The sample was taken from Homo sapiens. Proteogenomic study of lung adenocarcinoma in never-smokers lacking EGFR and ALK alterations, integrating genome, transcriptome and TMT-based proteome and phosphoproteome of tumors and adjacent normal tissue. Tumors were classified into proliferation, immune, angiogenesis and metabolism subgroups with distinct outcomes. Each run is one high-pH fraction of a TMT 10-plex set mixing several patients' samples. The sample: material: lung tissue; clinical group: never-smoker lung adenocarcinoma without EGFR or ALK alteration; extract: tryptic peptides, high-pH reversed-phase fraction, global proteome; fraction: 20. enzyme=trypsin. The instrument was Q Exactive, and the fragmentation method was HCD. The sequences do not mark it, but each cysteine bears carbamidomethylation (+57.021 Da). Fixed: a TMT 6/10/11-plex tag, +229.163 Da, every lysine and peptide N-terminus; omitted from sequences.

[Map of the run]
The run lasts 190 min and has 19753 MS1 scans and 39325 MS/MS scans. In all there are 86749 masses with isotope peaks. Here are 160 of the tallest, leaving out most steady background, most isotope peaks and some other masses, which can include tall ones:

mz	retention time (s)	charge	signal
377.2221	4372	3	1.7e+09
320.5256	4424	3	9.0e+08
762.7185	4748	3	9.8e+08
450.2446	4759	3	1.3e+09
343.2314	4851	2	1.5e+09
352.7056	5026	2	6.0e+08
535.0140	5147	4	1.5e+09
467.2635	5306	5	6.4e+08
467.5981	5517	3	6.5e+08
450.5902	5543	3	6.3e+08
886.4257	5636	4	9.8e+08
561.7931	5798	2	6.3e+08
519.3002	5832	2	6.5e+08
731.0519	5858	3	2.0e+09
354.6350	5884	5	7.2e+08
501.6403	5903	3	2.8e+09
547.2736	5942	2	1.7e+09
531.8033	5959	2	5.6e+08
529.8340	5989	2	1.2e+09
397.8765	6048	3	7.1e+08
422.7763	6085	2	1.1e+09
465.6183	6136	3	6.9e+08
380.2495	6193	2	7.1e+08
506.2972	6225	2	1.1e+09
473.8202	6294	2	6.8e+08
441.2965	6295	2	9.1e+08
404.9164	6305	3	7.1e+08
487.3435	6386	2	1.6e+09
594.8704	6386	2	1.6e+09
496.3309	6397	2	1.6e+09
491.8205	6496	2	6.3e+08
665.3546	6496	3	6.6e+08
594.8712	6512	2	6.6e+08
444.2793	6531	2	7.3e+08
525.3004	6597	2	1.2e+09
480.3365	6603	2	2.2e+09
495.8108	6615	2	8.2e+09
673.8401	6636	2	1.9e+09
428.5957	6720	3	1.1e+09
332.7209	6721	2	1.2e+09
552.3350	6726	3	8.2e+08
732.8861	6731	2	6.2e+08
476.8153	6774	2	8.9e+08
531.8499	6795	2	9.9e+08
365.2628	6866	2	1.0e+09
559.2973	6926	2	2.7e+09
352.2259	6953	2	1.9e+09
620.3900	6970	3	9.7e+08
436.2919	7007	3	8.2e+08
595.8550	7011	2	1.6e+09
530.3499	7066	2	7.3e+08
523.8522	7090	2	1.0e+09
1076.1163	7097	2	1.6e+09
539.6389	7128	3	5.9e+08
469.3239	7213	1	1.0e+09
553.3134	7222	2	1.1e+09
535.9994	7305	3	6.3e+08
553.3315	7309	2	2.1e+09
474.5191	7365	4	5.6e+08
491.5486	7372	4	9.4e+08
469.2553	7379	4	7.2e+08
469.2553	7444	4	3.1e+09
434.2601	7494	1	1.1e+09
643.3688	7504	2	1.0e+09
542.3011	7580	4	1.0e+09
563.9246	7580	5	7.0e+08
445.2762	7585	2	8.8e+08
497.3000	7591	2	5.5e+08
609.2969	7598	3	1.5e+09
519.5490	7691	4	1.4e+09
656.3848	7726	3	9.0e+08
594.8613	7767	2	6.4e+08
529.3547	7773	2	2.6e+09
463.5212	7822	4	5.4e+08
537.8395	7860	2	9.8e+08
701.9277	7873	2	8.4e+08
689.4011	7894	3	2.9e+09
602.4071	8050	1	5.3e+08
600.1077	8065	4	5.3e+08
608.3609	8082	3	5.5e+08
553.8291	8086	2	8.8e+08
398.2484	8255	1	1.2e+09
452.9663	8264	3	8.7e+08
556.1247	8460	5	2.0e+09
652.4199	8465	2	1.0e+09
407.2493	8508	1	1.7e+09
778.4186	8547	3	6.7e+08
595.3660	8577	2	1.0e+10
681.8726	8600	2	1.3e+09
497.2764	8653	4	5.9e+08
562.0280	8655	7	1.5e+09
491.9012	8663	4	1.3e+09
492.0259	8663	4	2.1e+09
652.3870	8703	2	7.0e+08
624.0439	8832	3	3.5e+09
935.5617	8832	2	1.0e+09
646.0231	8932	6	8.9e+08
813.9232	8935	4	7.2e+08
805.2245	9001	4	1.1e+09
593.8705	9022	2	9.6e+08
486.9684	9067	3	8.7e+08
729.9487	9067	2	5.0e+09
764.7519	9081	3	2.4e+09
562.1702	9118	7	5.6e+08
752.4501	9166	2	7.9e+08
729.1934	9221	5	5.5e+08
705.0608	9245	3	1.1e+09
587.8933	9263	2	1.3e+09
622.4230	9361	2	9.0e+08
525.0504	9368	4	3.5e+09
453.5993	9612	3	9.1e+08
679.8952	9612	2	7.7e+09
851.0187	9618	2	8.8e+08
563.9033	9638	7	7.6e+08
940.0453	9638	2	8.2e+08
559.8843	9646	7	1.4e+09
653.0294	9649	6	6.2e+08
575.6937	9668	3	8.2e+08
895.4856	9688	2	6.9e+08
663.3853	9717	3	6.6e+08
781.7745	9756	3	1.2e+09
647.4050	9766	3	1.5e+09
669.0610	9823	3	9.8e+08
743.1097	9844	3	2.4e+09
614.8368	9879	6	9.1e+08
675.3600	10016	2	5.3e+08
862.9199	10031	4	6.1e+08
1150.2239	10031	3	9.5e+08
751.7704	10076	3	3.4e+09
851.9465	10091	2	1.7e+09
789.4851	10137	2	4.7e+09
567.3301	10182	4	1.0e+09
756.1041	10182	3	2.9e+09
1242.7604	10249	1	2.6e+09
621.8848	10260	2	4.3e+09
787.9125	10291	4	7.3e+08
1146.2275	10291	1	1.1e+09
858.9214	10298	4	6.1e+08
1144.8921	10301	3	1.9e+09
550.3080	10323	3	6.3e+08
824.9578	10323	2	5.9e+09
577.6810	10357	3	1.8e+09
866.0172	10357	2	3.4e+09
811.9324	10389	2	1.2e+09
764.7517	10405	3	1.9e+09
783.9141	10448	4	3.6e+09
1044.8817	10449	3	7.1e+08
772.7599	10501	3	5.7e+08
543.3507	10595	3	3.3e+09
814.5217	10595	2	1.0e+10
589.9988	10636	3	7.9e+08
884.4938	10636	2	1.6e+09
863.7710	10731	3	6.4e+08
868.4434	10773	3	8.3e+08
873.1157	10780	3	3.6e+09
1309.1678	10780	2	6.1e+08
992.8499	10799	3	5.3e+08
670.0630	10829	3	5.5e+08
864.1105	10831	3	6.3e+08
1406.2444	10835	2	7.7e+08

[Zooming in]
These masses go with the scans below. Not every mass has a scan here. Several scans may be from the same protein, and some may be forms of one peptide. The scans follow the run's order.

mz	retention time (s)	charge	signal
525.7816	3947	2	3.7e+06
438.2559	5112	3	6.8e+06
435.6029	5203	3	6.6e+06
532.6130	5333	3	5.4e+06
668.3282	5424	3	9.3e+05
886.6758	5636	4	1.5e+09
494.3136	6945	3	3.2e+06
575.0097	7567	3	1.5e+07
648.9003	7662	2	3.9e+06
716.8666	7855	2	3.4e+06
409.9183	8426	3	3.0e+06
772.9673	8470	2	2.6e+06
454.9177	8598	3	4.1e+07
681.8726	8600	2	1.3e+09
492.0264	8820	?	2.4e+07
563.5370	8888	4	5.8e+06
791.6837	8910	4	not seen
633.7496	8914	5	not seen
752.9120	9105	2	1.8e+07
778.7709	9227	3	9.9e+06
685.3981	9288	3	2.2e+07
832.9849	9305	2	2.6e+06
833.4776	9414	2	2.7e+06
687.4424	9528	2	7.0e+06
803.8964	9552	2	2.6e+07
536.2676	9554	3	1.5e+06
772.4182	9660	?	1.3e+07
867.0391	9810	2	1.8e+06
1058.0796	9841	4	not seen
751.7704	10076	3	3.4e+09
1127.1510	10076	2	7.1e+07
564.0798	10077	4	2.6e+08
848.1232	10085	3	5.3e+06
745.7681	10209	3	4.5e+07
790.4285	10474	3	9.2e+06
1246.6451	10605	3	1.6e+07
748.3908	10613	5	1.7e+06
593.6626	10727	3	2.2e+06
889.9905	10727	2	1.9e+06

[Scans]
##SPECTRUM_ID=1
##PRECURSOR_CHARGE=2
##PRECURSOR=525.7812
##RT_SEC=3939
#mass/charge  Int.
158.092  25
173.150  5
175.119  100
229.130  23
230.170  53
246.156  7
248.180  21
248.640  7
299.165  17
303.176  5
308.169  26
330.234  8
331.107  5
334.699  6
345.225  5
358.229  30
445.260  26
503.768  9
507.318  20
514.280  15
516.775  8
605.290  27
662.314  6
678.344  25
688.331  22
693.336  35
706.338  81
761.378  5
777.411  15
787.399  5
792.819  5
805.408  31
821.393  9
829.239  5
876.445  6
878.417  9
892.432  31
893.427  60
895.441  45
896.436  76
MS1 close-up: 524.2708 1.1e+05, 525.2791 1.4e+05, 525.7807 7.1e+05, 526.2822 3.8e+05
Peptide: QSCTVAR
ID confidence: firm
Fragment annotation:
y1-NH3	158.092
y1	175.119
y2-NH3	229.130
tag ion	230.170
y2	246.156
a1	330.234
y3	345.225
b1	358.229
b2	445.260
p-H2O^2	516.775
b3	605.290
a4	678.344
b4-H2O	688.331
y6	693.336
b4	706.338
a5	777.411
b5-H2O	787.399
b5	805.408
b6	876.445

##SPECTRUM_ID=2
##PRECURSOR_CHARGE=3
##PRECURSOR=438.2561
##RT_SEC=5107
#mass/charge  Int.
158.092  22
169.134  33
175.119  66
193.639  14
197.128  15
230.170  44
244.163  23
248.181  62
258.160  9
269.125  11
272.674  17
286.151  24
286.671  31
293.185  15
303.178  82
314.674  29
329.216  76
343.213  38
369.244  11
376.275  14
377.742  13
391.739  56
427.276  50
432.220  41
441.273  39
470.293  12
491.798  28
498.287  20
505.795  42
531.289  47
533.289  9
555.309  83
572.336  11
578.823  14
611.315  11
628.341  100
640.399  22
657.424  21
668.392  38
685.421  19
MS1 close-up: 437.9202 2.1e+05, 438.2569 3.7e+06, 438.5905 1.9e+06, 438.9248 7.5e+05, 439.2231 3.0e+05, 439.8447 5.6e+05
Peptide: REGLPVEQR
ID confidence: firm
Fragment annotation:
y1-NH3	158.092
int. PV-CO	169.134
y1	175.119
b1^2	193.639
int. PV	197.128
tag ion	230.170
b2^2	258.160
y2-NH3	286.151
b3^2	286.671
y2	303.178
y5^2	314.674
b4^2	343.213
b5^2	391.739
y3	432.220
b6^2	441.273
b2-NH3	498.287
b7^2	505.795
y4	531.289
b3-NH3	555.309
b3	572.336
y5-NH3	611.315
y5	628.341
a4	657.424
b4-NH3	668.392
b4	685.421

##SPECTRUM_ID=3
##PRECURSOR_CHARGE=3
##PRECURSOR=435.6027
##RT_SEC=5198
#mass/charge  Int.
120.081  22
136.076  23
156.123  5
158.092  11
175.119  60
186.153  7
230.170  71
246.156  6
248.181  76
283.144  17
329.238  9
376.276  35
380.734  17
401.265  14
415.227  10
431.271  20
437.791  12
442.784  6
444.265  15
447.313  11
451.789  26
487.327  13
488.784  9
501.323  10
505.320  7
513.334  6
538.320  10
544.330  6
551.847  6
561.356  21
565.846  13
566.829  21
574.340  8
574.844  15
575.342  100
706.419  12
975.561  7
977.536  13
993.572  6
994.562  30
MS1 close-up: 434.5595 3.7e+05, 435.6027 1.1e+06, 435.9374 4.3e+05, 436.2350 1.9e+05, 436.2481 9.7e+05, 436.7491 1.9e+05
Peptide: VDKTVER
ID confidence: firm
Fragment annotation:
y1-NH3	158.092
y1	175.119
tag ion	230.170
b1	329.238
b3^2	401.265
y5^2	431.271
b4-H2O^2	442.784
b2	444.265
b4^2	451.789
y6^2	488.784
b5^2	501.323
b6^2	565.846
int. DKT	574.340

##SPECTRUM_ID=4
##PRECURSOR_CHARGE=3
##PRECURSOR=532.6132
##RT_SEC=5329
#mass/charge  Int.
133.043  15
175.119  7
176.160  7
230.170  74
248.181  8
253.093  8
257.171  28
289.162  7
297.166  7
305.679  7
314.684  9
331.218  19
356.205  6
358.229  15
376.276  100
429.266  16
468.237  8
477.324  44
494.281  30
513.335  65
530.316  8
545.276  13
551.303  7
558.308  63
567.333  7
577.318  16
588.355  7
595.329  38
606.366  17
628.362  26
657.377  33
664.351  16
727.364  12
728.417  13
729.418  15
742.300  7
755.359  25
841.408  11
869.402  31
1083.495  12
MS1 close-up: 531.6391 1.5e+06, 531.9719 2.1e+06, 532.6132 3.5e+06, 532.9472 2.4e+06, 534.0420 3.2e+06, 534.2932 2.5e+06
Peptide: TYTCNVDHK
ID confidence: firm
Fragment annotation:
imm(C(cam))	133.043
tag ion	230.170
int. DH	253.093
y2^2	257.171
y3-H2O^2	305.679
y3^2	314.684
b1	331.218
y1	376.276
b2	494.281
y2	513.335
a3	567.333
b3-H2O	577.318
b3	595.329
y3	628.362
a4	727.364
b4	755.359
a5	841.408
b5	869.402
b7	1083.495

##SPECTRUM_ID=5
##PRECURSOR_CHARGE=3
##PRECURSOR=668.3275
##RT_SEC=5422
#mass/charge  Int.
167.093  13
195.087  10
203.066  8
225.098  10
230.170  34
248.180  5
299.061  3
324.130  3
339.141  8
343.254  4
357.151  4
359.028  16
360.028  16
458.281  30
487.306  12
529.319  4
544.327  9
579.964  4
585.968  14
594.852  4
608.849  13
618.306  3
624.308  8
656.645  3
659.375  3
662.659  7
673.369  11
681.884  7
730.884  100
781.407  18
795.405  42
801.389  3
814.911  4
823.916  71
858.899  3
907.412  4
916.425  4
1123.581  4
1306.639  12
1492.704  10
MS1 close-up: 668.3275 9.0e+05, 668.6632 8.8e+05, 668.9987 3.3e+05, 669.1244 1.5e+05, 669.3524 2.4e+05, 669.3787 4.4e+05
Peptide: IDASKNEEDEGHSN
ID confidence: firm
Fragment annotation:
int. GH-CO	167.093
int. GH	195.087
y2-NH3	203.066
int. HS	225.098
tag ion	230.170
int. EGH	324.130
y3-H2O	339.141
b1	343.254
y3	357.151
b2	458.281
b5^2	487.306
b3	529.319
b6^2	544.327
b7^2	608.849
b8^2	673.369
b9^2	730.884
b10^2	795.405
b11-H2O^2	814.911
b11^2	823.916

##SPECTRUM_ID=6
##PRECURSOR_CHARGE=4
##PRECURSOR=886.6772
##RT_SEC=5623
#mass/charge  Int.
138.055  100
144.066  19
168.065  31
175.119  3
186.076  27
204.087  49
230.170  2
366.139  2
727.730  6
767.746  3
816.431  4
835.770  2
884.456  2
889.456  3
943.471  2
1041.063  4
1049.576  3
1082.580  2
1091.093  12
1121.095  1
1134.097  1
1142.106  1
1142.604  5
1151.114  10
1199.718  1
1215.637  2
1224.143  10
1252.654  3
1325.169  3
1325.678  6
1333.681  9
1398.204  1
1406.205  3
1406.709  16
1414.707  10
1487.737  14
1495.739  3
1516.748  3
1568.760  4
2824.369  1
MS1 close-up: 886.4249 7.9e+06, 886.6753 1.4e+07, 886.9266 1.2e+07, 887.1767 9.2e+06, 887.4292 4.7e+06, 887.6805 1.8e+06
Peptide: TKPREEQFN(HexNAc4Hex3Fuc1)STFR as its M+1 isotope
ID confidence: good
Fragment annotation:
ox HexNAc fragment	138.055
ox HexNAc fragment	144.066
ox HexNAc-2H2O	168.065
y1	175.119
ox HexNAc-H2O	186.076
ox HexNAc	204.087
tag ion	230.170
ox HexHexNAc	366.139
Y1^3	767.746
Y1+Fuc^3	816.431
y12^2	884.456
Y3^3	889.456
Y4^3	943.471
Y0^2	1049.576
Y1^2	1151.114
b6	1199.718
Y1+Fuc^2	1224.143
Y2^2	1252.654
Y2+Fuc^2	1325.678
Y3^2	1333.681
Y4^2	1414.707
Y5^2	1495.739

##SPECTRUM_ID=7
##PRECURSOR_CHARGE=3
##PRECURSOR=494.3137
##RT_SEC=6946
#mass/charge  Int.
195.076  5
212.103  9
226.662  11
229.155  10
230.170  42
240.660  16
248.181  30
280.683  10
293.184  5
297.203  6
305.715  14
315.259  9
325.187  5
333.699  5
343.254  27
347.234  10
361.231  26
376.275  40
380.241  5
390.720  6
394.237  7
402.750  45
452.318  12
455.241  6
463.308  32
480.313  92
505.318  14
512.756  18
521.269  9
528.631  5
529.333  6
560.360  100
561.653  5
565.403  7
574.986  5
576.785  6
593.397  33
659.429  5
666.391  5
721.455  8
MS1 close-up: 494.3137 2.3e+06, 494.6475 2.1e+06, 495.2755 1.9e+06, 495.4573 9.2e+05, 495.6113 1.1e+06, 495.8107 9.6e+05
Peptide: LHLQTVPSK
ID confidence: firm
Fragment annotation:
tag ion	230.170
b2^2	240.660
y3^2	280.683
b3^2	297.203
a1	315.259
b1	343.254
b4^2	361.231
y1	376.275
b5-H2O^2	402.750
a2	452.318
y2	463.308
b2	480.313
y3	560.360
a3	565.403
b3	593.397
y4	659.429
b4	721.455

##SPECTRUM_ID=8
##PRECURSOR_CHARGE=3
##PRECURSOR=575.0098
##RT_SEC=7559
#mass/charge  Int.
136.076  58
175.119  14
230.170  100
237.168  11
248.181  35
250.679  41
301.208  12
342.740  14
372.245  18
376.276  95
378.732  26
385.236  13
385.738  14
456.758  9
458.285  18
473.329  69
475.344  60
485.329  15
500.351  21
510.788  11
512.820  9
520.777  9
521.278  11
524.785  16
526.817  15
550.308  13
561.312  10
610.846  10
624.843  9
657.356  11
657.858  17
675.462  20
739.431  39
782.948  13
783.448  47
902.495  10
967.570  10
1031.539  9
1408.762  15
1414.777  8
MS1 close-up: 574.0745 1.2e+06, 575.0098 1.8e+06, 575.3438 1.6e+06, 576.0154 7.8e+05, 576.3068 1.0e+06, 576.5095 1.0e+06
Peptide: AALRDYETVVK
ID confidence: firm
Fragment annotation:
imm(Y)	136.076
tag ion	230.170
b1	301.208
b2	372.245
y1	376.276
b5^2	378.732
y2	475.344
b3	485.329
b7^2	524.785
y8-H2O^2	610.846
b9^2	624.843
y4	675.462
b5-NH3	739.431
b6-NH3	902.495
y6	967.570
b7-NH3	1031.539

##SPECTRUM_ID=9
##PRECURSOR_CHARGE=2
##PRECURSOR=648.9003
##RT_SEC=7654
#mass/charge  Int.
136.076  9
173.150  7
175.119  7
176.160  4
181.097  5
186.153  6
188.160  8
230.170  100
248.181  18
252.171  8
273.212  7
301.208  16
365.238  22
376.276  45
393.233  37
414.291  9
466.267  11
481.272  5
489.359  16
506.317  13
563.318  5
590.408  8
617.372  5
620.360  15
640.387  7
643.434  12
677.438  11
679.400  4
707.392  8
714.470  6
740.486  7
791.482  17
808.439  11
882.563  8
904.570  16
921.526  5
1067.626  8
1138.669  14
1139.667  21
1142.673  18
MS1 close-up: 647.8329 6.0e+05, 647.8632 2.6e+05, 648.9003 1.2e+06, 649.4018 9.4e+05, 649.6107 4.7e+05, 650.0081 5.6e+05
Peptide: YLNSTLK
ID confidence: firm
Fragment annotation:
imm(Y)	136.076
tag ion	230.170
a1	365.238
y1	376.276
b1	393.233
y2	489.359
b2	506.317
y3	590.408
b3	620.360
p-NH3^2	640.387
y4	677.438
a4	679.400
b4	707.392
y5	791.482
b5	808.439
y6	904.570
b6	921.526

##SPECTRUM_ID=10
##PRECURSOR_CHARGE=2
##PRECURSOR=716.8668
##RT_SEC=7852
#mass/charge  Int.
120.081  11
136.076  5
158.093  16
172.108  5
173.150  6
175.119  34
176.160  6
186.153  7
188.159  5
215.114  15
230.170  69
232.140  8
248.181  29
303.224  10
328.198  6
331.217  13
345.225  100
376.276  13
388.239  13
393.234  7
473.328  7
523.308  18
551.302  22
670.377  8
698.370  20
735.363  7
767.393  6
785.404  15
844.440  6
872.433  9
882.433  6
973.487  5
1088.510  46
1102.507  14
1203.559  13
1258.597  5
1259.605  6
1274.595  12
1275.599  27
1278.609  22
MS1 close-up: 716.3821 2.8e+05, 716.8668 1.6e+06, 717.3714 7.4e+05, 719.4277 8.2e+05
Peptide: TGYFSSTDLGR
ID confidence: firm
Fragment annotation:
imm(F)	120.081
imm(Y)	136.076
y1-NH3	158.093
y1	175.119
y2-NH3	215.114
tag ion	230.170
y2	232.140
a1	303.224
y3-NH3	328.198
b1	331.217
y3	345.225
b2	388.239
a3	523.308
b3	551.302
a4	670.377
b4	698.370
y7	735.363
b5-H2O	767.393
b5	785.404
a6	844.440
b6	872.433
y8	882.433
b7	973.487
b8	1088.510
y10	1102.507

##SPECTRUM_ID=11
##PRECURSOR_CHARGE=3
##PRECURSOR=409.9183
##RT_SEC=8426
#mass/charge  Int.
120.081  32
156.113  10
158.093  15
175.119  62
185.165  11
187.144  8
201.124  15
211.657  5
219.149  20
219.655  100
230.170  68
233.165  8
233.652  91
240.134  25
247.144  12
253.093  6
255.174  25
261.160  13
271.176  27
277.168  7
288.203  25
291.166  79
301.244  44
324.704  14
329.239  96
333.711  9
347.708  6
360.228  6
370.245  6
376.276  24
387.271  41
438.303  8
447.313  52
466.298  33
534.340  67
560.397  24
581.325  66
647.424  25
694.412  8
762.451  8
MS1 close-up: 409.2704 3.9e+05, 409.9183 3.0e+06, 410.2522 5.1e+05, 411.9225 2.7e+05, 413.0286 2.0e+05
Peptide: VHDLFVLR
ID confidence: firm
Fragment annotation:
imm(F)	120.081
y1-NH3	158.093
y1	175.119
int. FV-CO	219.149
tag ion	230.170
int. LF-CO	233.165
b2^2	233.652
int. FV	247.144
int. HD	253.093
int. LF	261.160
y2-NH3	271.176
y2	288.203
b3^2	291.166
a1	301.244
b1	329.239
b4^2	347.708
int. LFV	360.228
y3-NH3	370.245
y3	387.271
a2	438.303
b2	466.298
y4	534.340
b3	581.325
y5	647.424
b4	694.412
y6	762.451

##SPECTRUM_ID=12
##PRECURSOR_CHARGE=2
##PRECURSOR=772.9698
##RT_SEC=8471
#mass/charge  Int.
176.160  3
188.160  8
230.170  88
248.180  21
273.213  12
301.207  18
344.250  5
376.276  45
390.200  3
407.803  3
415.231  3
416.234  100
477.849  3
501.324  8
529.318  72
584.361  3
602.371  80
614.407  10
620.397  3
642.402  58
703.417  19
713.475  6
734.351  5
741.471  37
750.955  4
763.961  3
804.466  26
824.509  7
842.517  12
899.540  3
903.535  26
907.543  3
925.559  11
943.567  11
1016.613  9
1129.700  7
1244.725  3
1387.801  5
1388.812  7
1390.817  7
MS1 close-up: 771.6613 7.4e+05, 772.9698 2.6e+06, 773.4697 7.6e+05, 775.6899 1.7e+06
Peptide: ADLIVTTPEK
ID confidence: firm
Fragment annotation:
tag ion	230.170
a1	273.213
b1	301.207
y1	376.276
b2	416.234
a3	501.324
b3	529.318
y3-H2O	584.361
y3	602.371
a4	614.407
b4	642.402
y4	703.417
a5	713.475
b5	741.471
p-H2O^2	763.961
y5	804.466
b6-H2O	824.509
b6	842.517
y6	903.535
b7-H2O	925.559
b7	943.567
y7	1016.613
y8	1129.700
y9	1244.725

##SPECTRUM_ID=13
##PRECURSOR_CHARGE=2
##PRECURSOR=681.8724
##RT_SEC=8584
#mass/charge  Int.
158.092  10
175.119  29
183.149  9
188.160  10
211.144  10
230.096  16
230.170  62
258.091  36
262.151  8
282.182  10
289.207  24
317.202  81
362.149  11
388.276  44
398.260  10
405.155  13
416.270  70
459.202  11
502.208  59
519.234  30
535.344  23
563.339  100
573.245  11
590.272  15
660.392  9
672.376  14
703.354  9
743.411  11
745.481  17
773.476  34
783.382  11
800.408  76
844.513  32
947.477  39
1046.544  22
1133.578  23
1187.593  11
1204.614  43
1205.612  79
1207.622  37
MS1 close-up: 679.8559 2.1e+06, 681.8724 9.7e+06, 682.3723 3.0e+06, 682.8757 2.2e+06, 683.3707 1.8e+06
Peptide: SVFPLAPCSR
ID confidence: firm
Fragment annotation:
y1-NH3	158.092
y1	175.119
int. PL-CO	183.149
int. PL	211.144
int. PC-CO	230.096
tag ion	230.170
int. PC	258.091
y2	262.151
int. PLA	282.182
a1	289.207
b1	317.202
a2	388.276
b2-H2O	398.260
y3-NH3	405.155
b2	416.270
y4-NH3	502.208
y4	519.234
a3	535.344
b3	563.339
y5-NH3	573.245
y5	590.272
b4	660.392
y6	703.354
a5	745.481
b5	773.476
y7-NH3	783.382
y7	800.408
b6	844.513
y8	947.477
y9	1046.544

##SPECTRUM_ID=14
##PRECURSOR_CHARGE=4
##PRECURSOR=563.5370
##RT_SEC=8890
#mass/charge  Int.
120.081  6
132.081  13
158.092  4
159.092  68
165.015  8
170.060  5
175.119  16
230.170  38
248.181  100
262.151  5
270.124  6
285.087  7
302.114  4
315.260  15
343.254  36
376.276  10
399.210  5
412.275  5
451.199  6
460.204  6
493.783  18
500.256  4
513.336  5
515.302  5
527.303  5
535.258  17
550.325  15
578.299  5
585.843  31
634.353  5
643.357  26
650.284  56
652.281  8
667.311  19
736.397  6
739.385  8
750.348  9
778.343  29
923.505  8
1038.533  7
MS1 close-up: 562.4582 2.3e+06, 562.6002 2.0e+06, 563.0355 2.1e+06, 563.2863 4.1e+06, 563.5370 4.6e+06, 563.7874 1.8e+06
Peptide: none found

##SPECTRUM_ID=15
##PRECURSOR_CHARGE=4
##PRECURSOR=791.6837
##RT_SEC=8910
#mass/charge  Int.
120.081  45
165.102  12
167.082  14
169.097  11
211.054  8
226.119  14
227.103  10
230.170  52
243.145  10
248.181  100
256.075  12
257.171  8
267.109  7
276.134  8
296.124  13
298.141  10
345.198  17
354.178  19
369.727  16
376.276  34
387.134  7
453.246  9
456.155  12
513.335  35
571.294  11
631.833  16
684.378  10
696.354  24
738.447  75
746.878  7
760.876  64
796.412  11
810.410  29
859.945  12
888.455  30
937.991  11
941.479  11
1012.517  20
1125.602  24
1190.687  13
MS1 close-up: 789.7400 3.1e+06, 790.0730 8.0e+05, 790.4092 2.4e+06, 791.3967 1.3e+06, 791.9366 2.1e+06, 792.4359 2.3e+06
Peptide: DPEIQEALHEEVVGVVPAGQVPQHK
ID confidence: firm
Fragment annotation:
int. PA	169.097
int. PQ	226.119
int. PE	227.103
tag ion	230.170
y2^2	257.171
int. HE	267.109
b1	345.198
int. PAGQ	354.178
y4^2	369.727
y1	376.276
int. QVPQ	453.246
y2	513.335
b3	571.294
b9^2	631.833
b4	684.378
b10^2	696.354
y4	738.447
b11^2	760.876
b12^2	810.410
b13^2	859.945
b14^2	888.455
b15^2	937.991
b6	941.479
b7	1012.517
b8	1125.602
y9	1190.687

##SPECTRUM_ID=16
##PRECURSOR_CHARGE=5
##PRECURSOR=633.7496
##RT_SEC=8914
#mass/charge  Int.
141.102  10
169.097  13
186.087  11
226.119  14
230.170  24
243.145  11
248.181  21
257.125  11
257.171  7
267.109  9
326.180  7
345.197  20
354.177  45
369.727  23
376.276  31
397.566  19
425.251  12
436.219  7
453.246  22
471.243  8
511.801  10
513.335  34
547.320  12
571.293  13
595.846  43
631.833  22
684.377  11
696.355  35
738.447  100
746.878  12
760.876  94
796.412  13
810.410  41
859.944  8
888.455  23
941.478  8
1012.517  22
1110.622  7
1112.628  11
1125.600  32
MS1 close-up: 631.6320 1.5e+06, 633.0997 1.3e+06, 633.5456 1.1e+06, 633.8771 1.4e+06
Peptide: DPEIQEALHEEVVGVVPAGQVPQHK as its M+1 isotope
ID confidence: firm
Fragment annotation:
int. PA-CO	141.102
int. PA	169.097
int. GQ	186.087
int. PQ	226.119
tag ion	230.170
int. AGQ	257.125
y2^2	257.171
int. HE	267.109
b1	345.197
int. PAGQ	354.177
y4^2	369.727
y1	376.276
y9^3	397.566
int. QVPQ	453.246
y7^2	511.801
y2	513.335
y8^2	547.320
b3	571.293
y9^2	595.846
b9^2	631.833
b4	684.377
b10^2	696.355
y4	738.447
b11^2	760.876
b12^2	810.410
b13^2	859.944
b14^2	888.455
b6	941.478
b7	1012.517
b8	1125.600

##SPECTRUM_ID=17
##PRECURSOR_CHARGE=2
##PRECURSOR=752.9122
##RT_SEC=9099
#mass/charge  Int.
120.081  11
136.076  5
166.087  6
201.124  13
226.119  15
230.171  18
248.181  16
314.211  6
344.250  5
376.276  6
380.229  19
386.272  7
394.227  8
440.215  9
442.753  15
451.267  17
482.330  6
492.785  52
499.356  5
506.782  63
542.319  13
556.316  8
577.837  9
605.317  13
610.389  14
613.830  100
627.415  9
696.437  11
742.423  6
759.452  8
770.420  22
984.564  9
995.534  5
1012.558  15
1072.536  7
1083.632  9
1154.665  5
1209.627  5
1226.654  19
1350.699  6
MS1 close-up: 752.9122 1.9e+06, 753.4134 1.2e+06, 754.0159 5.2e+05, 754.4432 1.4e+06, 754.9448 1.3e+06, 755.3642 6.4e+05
Peptide: RLQCPQVDLF
ID confidence: firm
Fragment annotation:
imm(F)	120.081
y1	166.087
int. PQ	226.119
tag ion	230.171
b1	386.272
int. PQVD	440.215
b5^2	442.753
b2-NH3	482.330
b2	499.356
b6^2	506.782
b7^2	556.316
b8-NH3^2	605.317
b3-NH3	610.389
b8^2	613.830
b3	627.415
b4-NH3	770.420
a6	984.564
b6-NH3	995.534
b6	1012.558
b8-NH3	1209.627
b8	1226.654

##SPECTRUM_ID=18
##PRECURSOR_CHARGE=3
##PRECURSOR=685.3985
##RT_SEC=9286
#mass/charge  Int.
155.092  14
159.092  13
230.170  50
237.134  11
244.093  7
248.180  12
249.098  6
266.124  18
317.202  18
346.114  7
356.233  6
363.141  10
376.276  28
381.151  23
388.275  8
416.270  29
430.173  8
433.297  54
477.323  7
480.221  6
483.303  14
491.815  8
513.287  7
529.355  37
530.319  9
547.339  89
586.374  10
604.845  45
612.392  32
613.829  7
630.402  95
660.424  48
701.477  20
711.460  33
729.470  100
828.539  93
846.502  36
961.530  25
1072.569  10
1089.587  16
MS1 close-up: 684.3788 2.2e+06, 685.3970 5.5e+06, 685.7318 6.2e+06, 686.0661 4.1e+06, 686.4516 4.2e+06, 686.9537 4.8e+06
Peptide: SVLTVVHQDWLNGK
ID confidence: firm
Fragment annotation:
imm(W)	159.092
tag ion	230.170
int. VH	237.134
int. QD	244.093
int. HQ	266.124
b1	317.202
y1	376.276
int. HQD	381.151
a2	388.275
b2	416.270
int. QDW	430.173
y2	433.297
int. VHQD	480.221
b7^2	483.303
b3	529.355
y3-NH3	530.319
y3	547.339
b9^2	604.845
b4-H2O	612.392
y8^2	613.829
b4	630.402
y4	660.424
a5	701.477
b5-H2O	711.460
b5	729.470
b6	828.539
y5	846.502
y6	961.530
y7-NH3	1072.569
y7	1089.587

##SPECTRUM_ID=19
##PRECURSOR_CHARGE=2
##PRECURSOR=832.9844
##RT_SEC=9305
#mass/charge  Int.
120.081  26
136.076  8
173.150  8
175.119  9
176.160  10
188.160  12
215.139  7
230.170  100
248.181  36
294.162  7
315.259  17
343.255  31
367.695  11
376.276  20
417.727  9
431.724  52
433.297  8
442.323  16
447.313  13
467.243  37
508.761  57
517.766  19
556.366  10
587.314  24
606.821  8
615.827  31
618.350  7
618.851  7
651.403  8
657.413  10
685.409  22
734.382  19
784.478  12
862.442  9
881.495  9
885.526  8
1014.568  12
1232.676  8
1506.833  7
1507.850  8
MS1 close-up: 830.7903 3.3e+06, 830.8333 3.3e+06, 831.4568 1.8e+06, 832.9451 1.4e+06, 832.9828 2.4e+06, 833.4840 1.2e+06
Peptide: IAELQTEFQK
ID confidence: firm
Fragment annotation:
imm(F)	120.081
tag ion	230.170
a1	315.259
b1	343.255
y1	376.276
y3	651.403
b5	784.478
y5	881.495
b6	885.526
b7	1014.568

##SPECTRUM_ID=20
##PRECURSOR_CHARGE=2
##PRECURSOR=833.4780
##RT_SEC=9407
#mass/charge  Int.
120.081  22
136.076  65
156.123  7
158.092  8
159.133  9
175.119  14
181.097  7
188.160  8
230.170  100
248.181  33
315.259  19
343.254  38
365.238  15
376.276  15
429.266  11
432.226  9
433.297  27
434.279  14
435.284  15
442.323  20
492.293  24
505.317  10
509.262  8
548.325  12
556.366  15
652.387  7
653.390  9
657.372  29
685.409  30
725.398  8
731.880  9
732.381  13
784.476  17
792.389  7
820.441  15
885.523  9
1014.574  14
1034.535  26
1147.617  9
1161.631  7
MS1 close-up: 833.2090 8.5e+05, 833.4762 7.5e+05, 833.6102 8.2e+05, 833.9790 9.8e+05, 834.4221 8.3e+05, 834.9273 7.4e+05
Compared with scan 19, the neutral mass is about 0.99 Da heavier. Shared peaks include scan 19's b1, b5, b6, b7 and y1. Moved by the same mass: scan 19's y3 to 652.387.
Peptide: IAELQTEFQ(deam)K
ID confidence: firm
Fragment annotation:
imm(F)	120.081
tag ion	230.170
a1	315.259
b1	343.254
y1	376.276
y2	505.317
y3	652.387
b5	784.476
b6	885.523
b7	1014.574
b8	1161.631

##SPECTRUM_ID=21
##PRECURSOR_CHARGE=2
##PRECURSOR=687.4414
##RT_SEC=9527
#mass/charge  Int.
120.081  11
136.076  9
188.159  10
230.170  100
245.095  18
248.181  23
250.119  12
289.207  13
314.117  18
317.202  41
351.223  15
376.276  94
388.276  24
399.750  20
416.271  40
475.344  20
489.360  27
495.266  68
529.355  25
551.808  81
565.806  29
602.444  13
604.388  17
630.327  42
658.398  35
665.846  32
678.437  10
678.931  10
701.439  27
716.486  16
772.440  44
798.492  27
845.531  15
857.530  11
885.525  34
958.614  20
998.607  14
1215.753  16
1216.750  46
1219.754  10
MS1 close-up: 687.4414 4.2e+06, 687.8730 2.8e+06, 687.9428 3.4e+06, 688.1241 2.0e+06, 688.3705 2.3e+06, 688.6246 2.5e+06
Peptide: SVLENLIK
ID confidence: firm
Fragment annotation:
tag ion	230.170
a1	289.207
b1	317.202
y1	376.276
a2	388.276
b2	416.271
y2	489.360
b3	529.355
y3	602.444
b4	658.398
p-H2O^2	678.437
p-NH3^2	678.931
y4	716.486
b5	772.440
y5	845.531
a6	857.530
b6	885.525
y6	958.614
b7	998.607

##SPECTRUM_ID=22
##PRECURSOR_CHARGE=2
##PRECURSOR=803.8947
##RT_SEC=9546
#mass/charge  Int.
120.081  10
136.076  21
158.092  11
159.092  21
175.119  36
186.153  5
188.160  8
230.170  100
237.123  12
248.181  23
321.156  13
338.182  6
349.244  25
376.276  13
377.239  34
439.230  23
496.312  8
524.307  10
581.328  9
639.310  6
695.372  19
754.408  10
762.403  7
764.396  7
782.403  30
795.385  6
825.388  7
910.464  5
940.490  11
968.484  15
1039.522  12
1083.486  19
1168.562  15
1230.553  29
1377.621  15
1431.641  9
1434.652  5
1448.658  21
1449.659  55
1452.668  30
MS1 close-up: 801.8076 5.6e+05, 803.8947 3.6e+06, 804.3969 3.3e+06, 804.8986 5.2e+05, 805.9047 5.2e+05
Peptide: FFGNSWAETYR
ID confidence: firm
Fragment annotation:
imm(F)	120.081
imm(Y)	136.076
y1-NH3	158.092
imm(W)	159.092
y1	175.119
tag ion	230.170
y2-NH3	321.156
y2	338.182
a1	349.244
b1	377.239
y3	439.230
a2	496.312
b2	524.307
b3	581.328
y5	639.310
b4	695.372
a5	754.408
b5-H2O	764.396
b5	782.403
p-NH3^2	795.385
y6	825.388
a6	940.490
b6	968.484
b7	1039.522
y9	1083.486
b8	1168.562
y10	1230.553

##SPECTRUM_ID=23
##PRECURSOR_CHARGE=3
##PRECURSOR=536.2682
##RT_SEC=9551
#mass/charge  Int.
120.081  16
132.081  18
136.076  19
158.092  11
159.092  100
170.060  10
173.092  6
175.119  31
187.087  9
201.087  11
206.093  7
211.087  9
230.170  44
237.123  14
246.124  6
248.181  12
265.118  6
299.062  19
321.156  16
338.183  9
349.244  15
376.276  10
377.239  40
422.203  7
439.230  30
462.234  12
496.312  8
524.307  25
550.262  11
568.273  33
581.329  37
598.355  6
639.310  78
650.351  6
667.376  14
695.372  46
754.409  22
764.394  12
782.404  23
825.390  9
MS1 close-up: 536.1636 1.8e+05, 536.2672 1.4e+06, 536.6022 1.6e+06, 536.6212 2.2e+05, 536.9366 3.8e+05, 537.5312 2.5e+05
The same neutral mass as scan 22, at another charge and at about the same time. The peaks in common include that scan's b3, b4, b5, y1, y2, y3, y5 and y6.
Peptide: FFGNSWAETYR
ID confidence: firm
Fragment annotation:
imm(F)	120.081
imm(Y)	136.076
y1-NH3	158.092
imm(W)	159.092
int. AE-CO	173.092
y1	175.119
int. AE	201.087
tag ion	230.170
int. TY-CO	237.123
int. TY	265.118
y2-NH3	321.156
y2	338.183
a1	349.244
b1	377.239
y3-NH3	422.203
y3	439.230
a2	496.312
b2	524.307
y4-H2O	550.262
y4	568.273
b3	581.329
y5	639.310
a4	667.376
b4	695.372
a5	754.409
b5-H2O	764.394
b5	782.404
y6	825.390

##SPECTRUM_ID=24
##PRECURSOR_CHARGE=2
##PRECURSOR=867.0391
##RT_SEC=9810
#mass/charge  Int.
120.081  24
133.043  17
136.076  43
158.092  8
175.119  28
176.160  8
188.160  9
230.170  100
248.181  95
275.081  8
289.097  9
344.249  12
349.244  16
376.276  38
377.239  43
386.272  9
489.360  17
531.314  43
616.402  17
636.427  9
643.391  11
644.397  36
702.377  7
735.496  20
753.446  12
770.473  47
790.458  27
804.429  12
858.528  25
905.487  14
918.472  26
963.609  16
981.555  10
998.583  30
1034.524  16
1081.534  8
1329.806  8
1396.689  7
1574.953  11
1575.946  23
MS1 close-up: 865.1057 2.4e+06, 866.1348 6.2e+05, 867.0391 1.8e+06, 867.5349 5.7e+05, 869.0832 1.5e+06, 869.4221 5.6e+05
Peptide: RGVIDLDVFLK
ID confidence: firm
Fragment annotation:
imm(F)	120.081
tag ion	230.170
y1	376.276
b1	386.272
y2	489.360
y3	636.427
y4	735.496
b5-NH3	753.446
b5	770.473
p-NH3^2	858.528
y6	963.609
b7-NH3	981.555
b7	998.583
y10-H2O	1329.806

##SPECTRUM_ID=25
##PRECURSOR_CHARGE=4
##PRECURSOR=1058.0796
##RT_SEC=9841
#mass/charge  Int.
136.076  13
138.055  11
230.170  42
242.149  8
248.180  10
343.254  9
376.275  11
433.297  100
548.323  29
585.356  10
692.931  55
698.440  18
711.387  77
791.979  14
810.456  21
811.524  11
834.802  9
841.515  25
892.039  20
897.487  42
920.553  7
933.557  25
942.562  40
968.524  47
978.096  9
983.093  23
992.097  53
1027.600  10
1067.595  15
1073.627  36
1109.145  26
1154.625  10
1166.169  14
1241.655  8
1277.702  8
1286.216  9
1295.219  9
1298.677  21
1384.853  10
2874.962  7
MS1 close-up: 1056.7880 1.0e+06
Peptide: IQNILSEKPTVTTVYANN(deam)GSVLQGSSVASVYDGK as its M+1 isotope
ID confidence: tentative
Other possibilities: IQNILSEKPTVTTVYANNGSVLQGSSVASVYDGK as its M+2 isotope (speculative); IQNILSEKPTVTTVYANNGSVLQ(deam)GSSVASVYDGK as its M+1 isotope (speculative)
The 1 Da shift has two readings: isotope or deamidation.
Fragment annotation (best match):
imm(Y)	136.076
tag ion	230.170
int. LQ	242.149
b1	343.254
y1	376.275
y2	433.297
y3	548.323
b3	585.356
b8^2	692.931
b4	698.440
y4	711.387
b10^2	791.979
y5	810.456
b5	811.524
b11^2	841.515
b12^2	892.039
y6	897.487
b13-H2O^2	933.557
b13^2	942.562
y7	968.524
b14-H2O^2	983.093
b14^2	992.097
b7	1027.600
y8	1067.595
b15^2	1073.627
b16^2	1109.145
y9	1154.625
b17^2	1166.169
y10	1241.655
y11	1298.677
b8	1384.853

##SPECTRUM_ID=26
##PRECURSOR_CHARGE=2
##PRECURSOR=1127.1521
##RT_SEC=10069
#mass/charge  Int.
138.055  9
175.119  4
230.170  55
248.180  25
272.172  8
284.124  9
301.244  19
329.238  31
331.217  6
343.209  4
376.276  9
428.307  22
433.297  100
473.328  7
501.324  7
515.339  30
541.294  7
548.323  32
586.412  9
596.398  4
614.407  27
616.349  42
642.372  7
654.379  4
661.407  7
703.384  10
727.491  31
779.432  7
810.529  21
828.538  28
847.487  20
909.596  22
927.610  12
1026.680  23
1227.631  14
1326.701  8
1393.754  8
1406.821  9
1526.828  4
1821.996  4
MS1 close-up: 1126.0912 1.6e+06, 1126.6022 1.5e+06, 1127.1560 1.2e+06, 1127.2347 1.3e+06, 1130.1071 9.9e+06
Peptide: VVSVLTVVHQDWLN(deam)GK
ID confidence: firm
Fragment annotation:
tag ion	230.170
a1	301.244
b1	329.238
y1	376.276
b2	428.307
y2	433.297
b3	515.339
y3	548.323
a4	586.412
b4-H2O	596.398
b4	614.407
y4	661.407
b5	727.491
b6-H2O	810.529
b6	828.538
y5	847.487
b7-H2O	909.596
b7	927.610
b8	1026.680
y8	1227.631
y9	1326.701
b11	1406.821
y11	1526.828

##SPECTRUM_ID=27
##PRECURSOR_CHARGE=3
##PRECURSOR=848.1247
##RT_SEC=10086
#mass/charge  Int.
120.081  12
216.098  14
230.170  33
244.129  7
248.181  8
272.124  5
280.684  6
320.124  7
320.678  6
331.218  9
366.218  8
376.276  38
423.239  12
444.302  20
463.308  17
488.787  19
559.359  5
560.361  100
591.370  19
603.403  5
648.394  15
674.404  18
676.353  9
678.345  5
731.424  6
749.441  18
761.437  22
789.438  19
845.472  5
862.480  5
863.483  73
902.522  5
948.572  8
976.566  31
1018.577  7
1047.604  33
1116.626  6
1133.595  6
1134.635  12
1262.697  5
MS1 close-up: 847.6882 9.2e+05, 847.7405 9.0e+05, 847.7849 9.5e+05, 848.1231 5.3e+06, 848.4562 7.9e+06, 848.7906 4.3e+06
Peptide: TLFGTNLASQFDGLSSNPSK
ID confidence: firm
Fragment annotation:
imm(F)	120.081
int. TN	216.098
tag ion	230.170
y3^2	280.684
int. FDG	320.124
b1	331.218
y1	376.276
b2	444.302
y2	463.308
y3	560.361
b3	591.370
b4	648.394
y4	674.404
b5-H2O	731.424
b5	749.441
y5	761.437
b6-H2O	845.472
b6	863.483
a7	948.572
b7	976.566
y8	1018.577
b8	1047.604
b9-H2O	1116.626
y9	1133.595
b9	1134.635
b10	1262.697

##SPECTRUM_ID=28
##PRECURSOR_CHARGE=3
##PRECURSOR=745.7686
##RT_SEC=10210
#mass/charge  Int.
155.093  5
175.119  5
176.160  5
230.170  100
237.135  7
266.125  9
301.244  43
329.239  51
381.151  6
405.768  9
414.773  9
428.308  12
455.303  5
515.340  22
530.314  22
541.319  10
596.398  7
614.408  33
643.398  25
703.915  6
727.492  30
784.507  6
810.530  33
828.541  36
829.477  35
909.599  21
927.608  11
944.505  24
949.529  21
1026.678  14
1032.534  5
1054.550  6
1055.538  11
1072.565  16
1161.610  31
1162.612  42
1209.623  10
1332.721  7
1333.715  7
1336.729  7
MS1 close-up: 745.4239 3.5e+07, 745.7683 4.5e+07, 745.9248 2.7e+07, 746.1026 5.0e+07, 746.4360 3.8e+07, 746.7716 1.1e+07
Compared with scan 26, this peptide measures about 18.01 Da lighter. The peaks in common include scan 26's b1, b2, b3, b4, b5, b6, b7 and b8. Moved by the same mass: scan 26's y3 to 530.314, y4 to 643.398, y5 to 829.477, y8 to 1209.623.
Peptide: VVSVLTVVHQDWLN(-nh3)GK
ID confidence: fair
Fragment annotation:
tag ion	230.170
int. VH	237.135
int. HQ	266.125
a1	301.244
b1	329.239
int. HQD	381.151
b2	428.308
b3	515.340
y3	530.314
b4-H2O	596.398
b4	614.408
y4	643.398
b11^2	703.915
b5	727.492
b6-H2O	810.530
b6	828.541
y5	829.477
b7-H2O	909.599
b7	927.608
y6	944.505
b8	1026.678
y7-H2O	1054.550
y7-NH3	1055.538
y7	1072.565
y8	1209.623

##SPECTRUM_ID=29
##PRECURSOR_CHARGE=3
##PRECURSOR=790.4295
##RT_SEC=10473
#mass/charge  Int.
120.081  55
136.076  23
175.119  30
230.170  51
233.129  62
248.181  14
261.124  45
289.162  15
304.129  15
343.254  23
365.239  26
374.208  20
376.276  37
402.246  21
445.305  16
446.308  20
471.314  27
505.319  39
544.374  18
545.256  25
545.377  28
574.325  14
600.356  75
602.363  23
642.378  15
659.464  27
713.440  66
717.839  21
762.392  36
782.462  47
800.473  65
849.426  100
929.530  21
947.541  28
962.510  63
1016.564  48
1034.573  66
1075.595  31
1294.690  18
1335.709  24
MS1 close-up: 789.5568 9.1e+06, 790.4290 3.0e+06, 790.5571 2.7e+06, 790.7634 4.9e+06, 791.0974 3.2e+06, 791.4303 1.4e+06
Peptide: IQELSFSPYLISCTVINR
ID confidence: firm
Fragment annotation:
imm(F)	120.081
imm(Y)	136.076
y1	175.119
tag ion	230.170
int. PY-CO	233.129
int. PY	261.124
y2	289.162
b1	343.254
int. PYL	374.208
y3	402.246
b2	471.314
int. PYLIS	574.325
b3	600.356
y5	602.363
b4	713.440
y6	762.392
b5-H2O	782.462
b5	800.473
y7	849.426
b6-H2O	929.530
b6	947.541
y8	962.510
b7-H2O	1016.564
b7	1034.573
y9	1075.595
b9	1294.690
y11	1335.709

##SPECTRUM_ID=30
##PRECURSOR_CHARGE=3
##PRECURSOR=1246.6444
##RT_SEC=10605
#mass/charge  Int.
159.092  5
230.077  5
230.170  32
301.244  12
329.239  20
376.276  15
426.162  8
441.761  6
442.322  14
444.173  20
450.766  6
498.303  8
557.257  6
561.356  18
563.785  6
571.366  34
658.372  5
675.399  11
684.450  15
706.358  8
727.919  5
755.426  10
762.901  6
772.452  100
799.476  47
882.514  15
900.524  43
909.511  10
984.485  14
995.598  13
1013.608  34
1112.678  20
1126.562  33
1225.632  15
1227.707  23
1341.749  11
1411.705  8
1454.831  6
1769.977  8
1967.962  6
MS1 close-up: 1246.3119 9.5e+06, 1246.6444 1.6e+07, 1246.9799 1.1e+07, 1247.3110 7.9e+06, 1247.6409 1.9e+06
Peptide: VLELDTLVDNLSIDPSSGDIWVGCHPNGQK as its M+1 isotope
ID confidence: firm
Fragment annotation:
imm(W)	159.092
int. DN	230.077
tag ion	230.170
a1	301.244
b1	329.239
y1	376.276
b2	442.322
int. PSSGD	444.173
int. PSSGDI	557.257
y3	561.356
y8^2	563.785
b3	571.366
y4-NH3	658.372
y4	675.399
b4	684.450
y10^2	706.358
y5-NH3	755.426
y11^2	762.901
y5	772.452
b5	799.476
b6-H2O	882.514
b6	900.524
y6	909.511
y16^2	984.485
b7-H2O	995.598
b7	1013.608
b8	1112.678
y8	1126.562
y9	1225.632
b9	1227.707
b10	1341.749
y10	1411.705
b11	1454.831
b14	1769.977
y16	1967.962

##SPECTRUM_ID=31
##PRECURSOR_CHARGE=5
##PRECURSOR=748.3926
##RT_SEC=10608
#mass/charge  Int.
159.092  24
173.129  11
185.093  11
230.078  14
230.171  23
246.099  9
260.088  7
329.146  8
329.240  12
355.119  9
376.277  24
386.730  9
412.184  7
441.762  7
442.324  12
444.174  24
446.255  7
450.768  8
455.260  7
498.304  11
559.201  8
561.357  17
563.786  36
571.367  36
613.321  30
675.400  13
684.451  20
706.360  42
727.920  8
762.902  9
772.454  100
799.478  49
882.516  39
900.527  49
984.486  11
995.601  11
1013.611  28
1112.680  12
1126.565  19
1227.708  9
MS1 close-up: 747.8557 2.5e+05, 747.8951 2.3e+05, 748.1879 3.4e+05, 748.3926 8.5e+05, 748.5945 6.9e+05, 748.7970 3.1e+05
Peptide: VLELDTLVDNLSIDPSSGDIWVGCHPNGQK as its M+1 isotope
ID confidence: firm
Fragment annotation:
imm(W)	159.092
int. PS	185.093
int. DN	230.078
tag ion	230.171
int. SGD	260.088
int. VDN	329.146
b1	329.240
int. GCH	355.119
y1	376.277
y5^2	386.730
b2	442.324
int. PSSGD	444.174
y6^2	455.260
y3	561.357
y8^2	563.786
b3	571.367
y9^2	613.321
y4	675.400
b4	684.451
y10^2	706.360
y11^2	762.902
y5	772.454
b5	799.478
b6-H2O	882.516
b6	900.527
y16^2	984.486
b7-H2O	995.601
b7	1013.611
b8	1112.680
y8	1126.565
b9	1227.708

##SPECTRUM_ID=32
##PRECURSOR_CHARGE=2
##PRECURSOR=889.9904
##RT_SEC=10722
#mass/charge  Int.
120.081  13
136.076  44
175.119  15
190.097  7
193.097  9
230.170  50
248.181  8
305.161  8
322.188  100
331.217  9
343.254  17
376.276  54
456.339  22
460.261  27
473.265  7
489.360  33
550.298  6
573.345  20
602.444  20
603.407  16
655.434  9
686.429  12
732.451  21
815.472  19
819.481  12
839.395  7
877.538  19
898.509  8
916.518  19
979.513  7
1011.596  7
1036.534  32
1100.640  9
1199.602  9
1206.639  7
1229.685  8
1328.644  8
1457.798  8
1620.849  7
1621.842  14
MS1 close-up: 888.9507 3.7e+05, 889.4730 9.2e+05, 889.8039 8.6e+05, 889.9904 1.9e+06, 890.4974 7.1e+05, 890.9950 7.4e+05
Peptide: TELLETLAEIDFR
ID confidence: firm
Fragment annotation:
imm(F)	120.081
y1	175.119
tag ion	230.170
y2-NH3	305.161
y2	322.188
b1	331.217
b2	460.261
y4	550.298
b3	573.345
b4	686.429
b5	815.472
b6-H2O	898.509
b6	916.518
b7-H2O	1011.596
b8	1100.640
y10	1206.639
b9	1229.685
b11	1457.798

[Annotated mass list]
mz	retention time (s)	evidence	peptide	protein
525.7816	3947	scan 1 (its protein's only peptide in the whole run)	QSCTVAR	MPP1 (rests on one peptide)
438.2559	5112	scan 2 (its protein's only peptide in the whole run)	REGLPVEQR	FTO (rests on one peptide)
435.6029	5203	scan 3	VDKTVER	IGHG2
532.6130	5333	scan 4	TYTCNVDHK	IGHG2 (or a close relative)
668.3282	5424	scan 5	IDASKNEEDEGHSN	HNRNPD
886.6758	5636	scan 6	TKPREEQFN(HexNAc4Hex3Fuc1)STFR as its M+1 isotope	IGHG2
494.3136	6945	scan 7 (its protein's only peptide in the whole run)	LHLQTVPSK	MRPS24 (rests on one peptide)
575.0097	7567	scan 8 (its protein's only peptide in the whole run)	AALRDYETVVK	PPP5C (rests on one peptide)
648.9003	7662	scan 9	YLNSTLK	ASCC3
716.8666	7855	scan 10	TGYFSSTDLGR	ASCC3
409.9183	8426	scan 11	VHDLFVLR	HTT
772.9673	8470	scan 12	ADLIVTTPEK	ASCC3
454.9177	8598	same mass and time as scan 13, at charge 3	SVFPLAPCSR	IGHG2 (or a close relative)
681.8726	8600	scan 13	SVFPLAPCSR	IGHG2 (or a close relative)
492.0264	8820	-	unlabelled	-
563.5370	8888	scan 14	unlabelled	-
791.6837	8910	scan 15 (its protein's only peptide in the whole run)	DPEIQEALHEEVVGVVPAGQVPQHK	CYP27A1 (rests on one peptide)
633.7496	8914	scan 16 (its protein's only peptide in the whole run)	DPEIQEALHEEVVGVVPAGQVPQHK as its M+1 isotope	CYP27A1 (rests on one peptide)
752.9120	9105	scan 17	RLQCPQVDLF	AKR7A2
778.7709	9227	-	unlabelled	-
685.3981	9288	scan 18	SVLTVVHQDWLNGK	IGHG2
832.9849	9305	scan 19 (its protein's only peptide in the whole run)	IAELQTEFQK	GTF2IRD2 (rests on one peptide)
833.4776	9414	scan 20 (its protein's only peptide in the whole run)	IAELQTEFQ(deam)K	GTF2IRD2 (rests on one peptide)
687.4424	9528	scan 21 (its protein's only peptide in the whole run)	SVLENLIK	MYO5B (rests on one peptide)
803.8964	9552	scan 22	FFGNSWAETYR	AKR7A2
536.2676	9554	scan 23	FFGNSWAETYR	AKR7A2
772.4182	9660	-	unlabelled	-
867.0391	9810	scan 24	RGVIDLDVFLK	TSG101
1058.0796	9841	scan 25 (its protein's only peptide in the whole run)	IQNILSEKPTVTTVYANN(deam)GSVLQGSSVASVYDGK as its M+1 isotope (uncertain)	PON2 (rests on one peptide)
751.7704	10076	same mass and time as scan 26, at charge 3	VVSVLTVVHQDWLN(deam)GK	IGHG2
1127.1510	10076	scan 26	VVSVLTVVHQDWLN(deam)GK	IGHG2
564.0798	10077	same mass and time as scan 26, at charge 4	VVSVLTVVHQDWLN(deam)GK	IGHG2
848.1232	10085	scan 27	TLFGTNLASQFDGLSSNPSK	HTT
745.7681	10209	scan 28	VVSVLTVVHQDWLN(-nh3)GK (uncertain)	IGHG2, if the peptide is right
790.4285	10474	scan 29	IQELSFSPYLISCTVINR	HTT
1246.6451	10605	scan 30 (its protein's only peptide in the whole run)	VLELDTLVDNLSIDPSSGDIWVGCHPNGQK as its M+1 isotope	PON2 (rests on one peptide)
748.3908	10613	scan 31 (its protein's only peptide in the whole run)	VLELDTLVDNLSIDPSSGDIWVGCHPNGQK as its M+1 isotope	PON2 (rests on one peptide)
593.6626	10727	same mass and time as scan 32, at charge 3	TELLETLAEIDFR	HTT
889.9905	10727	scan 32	TELLETLAEIDFR	HTT

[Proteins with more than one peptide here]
- Scans 3, 4, 6, 13, 18 and 26: 6 peptides of Immunoglobulin heavy constant gamma 2 (IGHG2, P01859). These scans cover residues 7-16, 80-88, 94-100 and 168-196 of its 395 residues. 2 of the peptides could also come from a close relative. Scan 28 may belong here too.
- Scans 9, 10 and 12: 3 peptides of Activating signal cointegrator 1 complex subunit 3 (ASCC3, Q8N3C0). These scans cover residues 230-236, 973-983 and 1421-1430 of its 2202 residues.
- Scans 11, 27, 29 and 32: 4 peptides of Huntingtin (HTT, P42858). These scans cover residues 866-878, 1318-1337, 1546-1553 and 1696-1713 of its 3142 residues.
- Scans 17, 22 and 23: 2 peptides of Aflatoxin B1 aldehyde reductase member 2 (AKR7A2, O43488). These scans cover residues 129-138 and 251-261 of its 359 residues.
- Scans 25, 30 and 31: 2 peptides of Serum paraoxonase/arylesterase 2 (PON2, Q15165). These scans cover residues 260-289 and 306-339 of its 354 residues.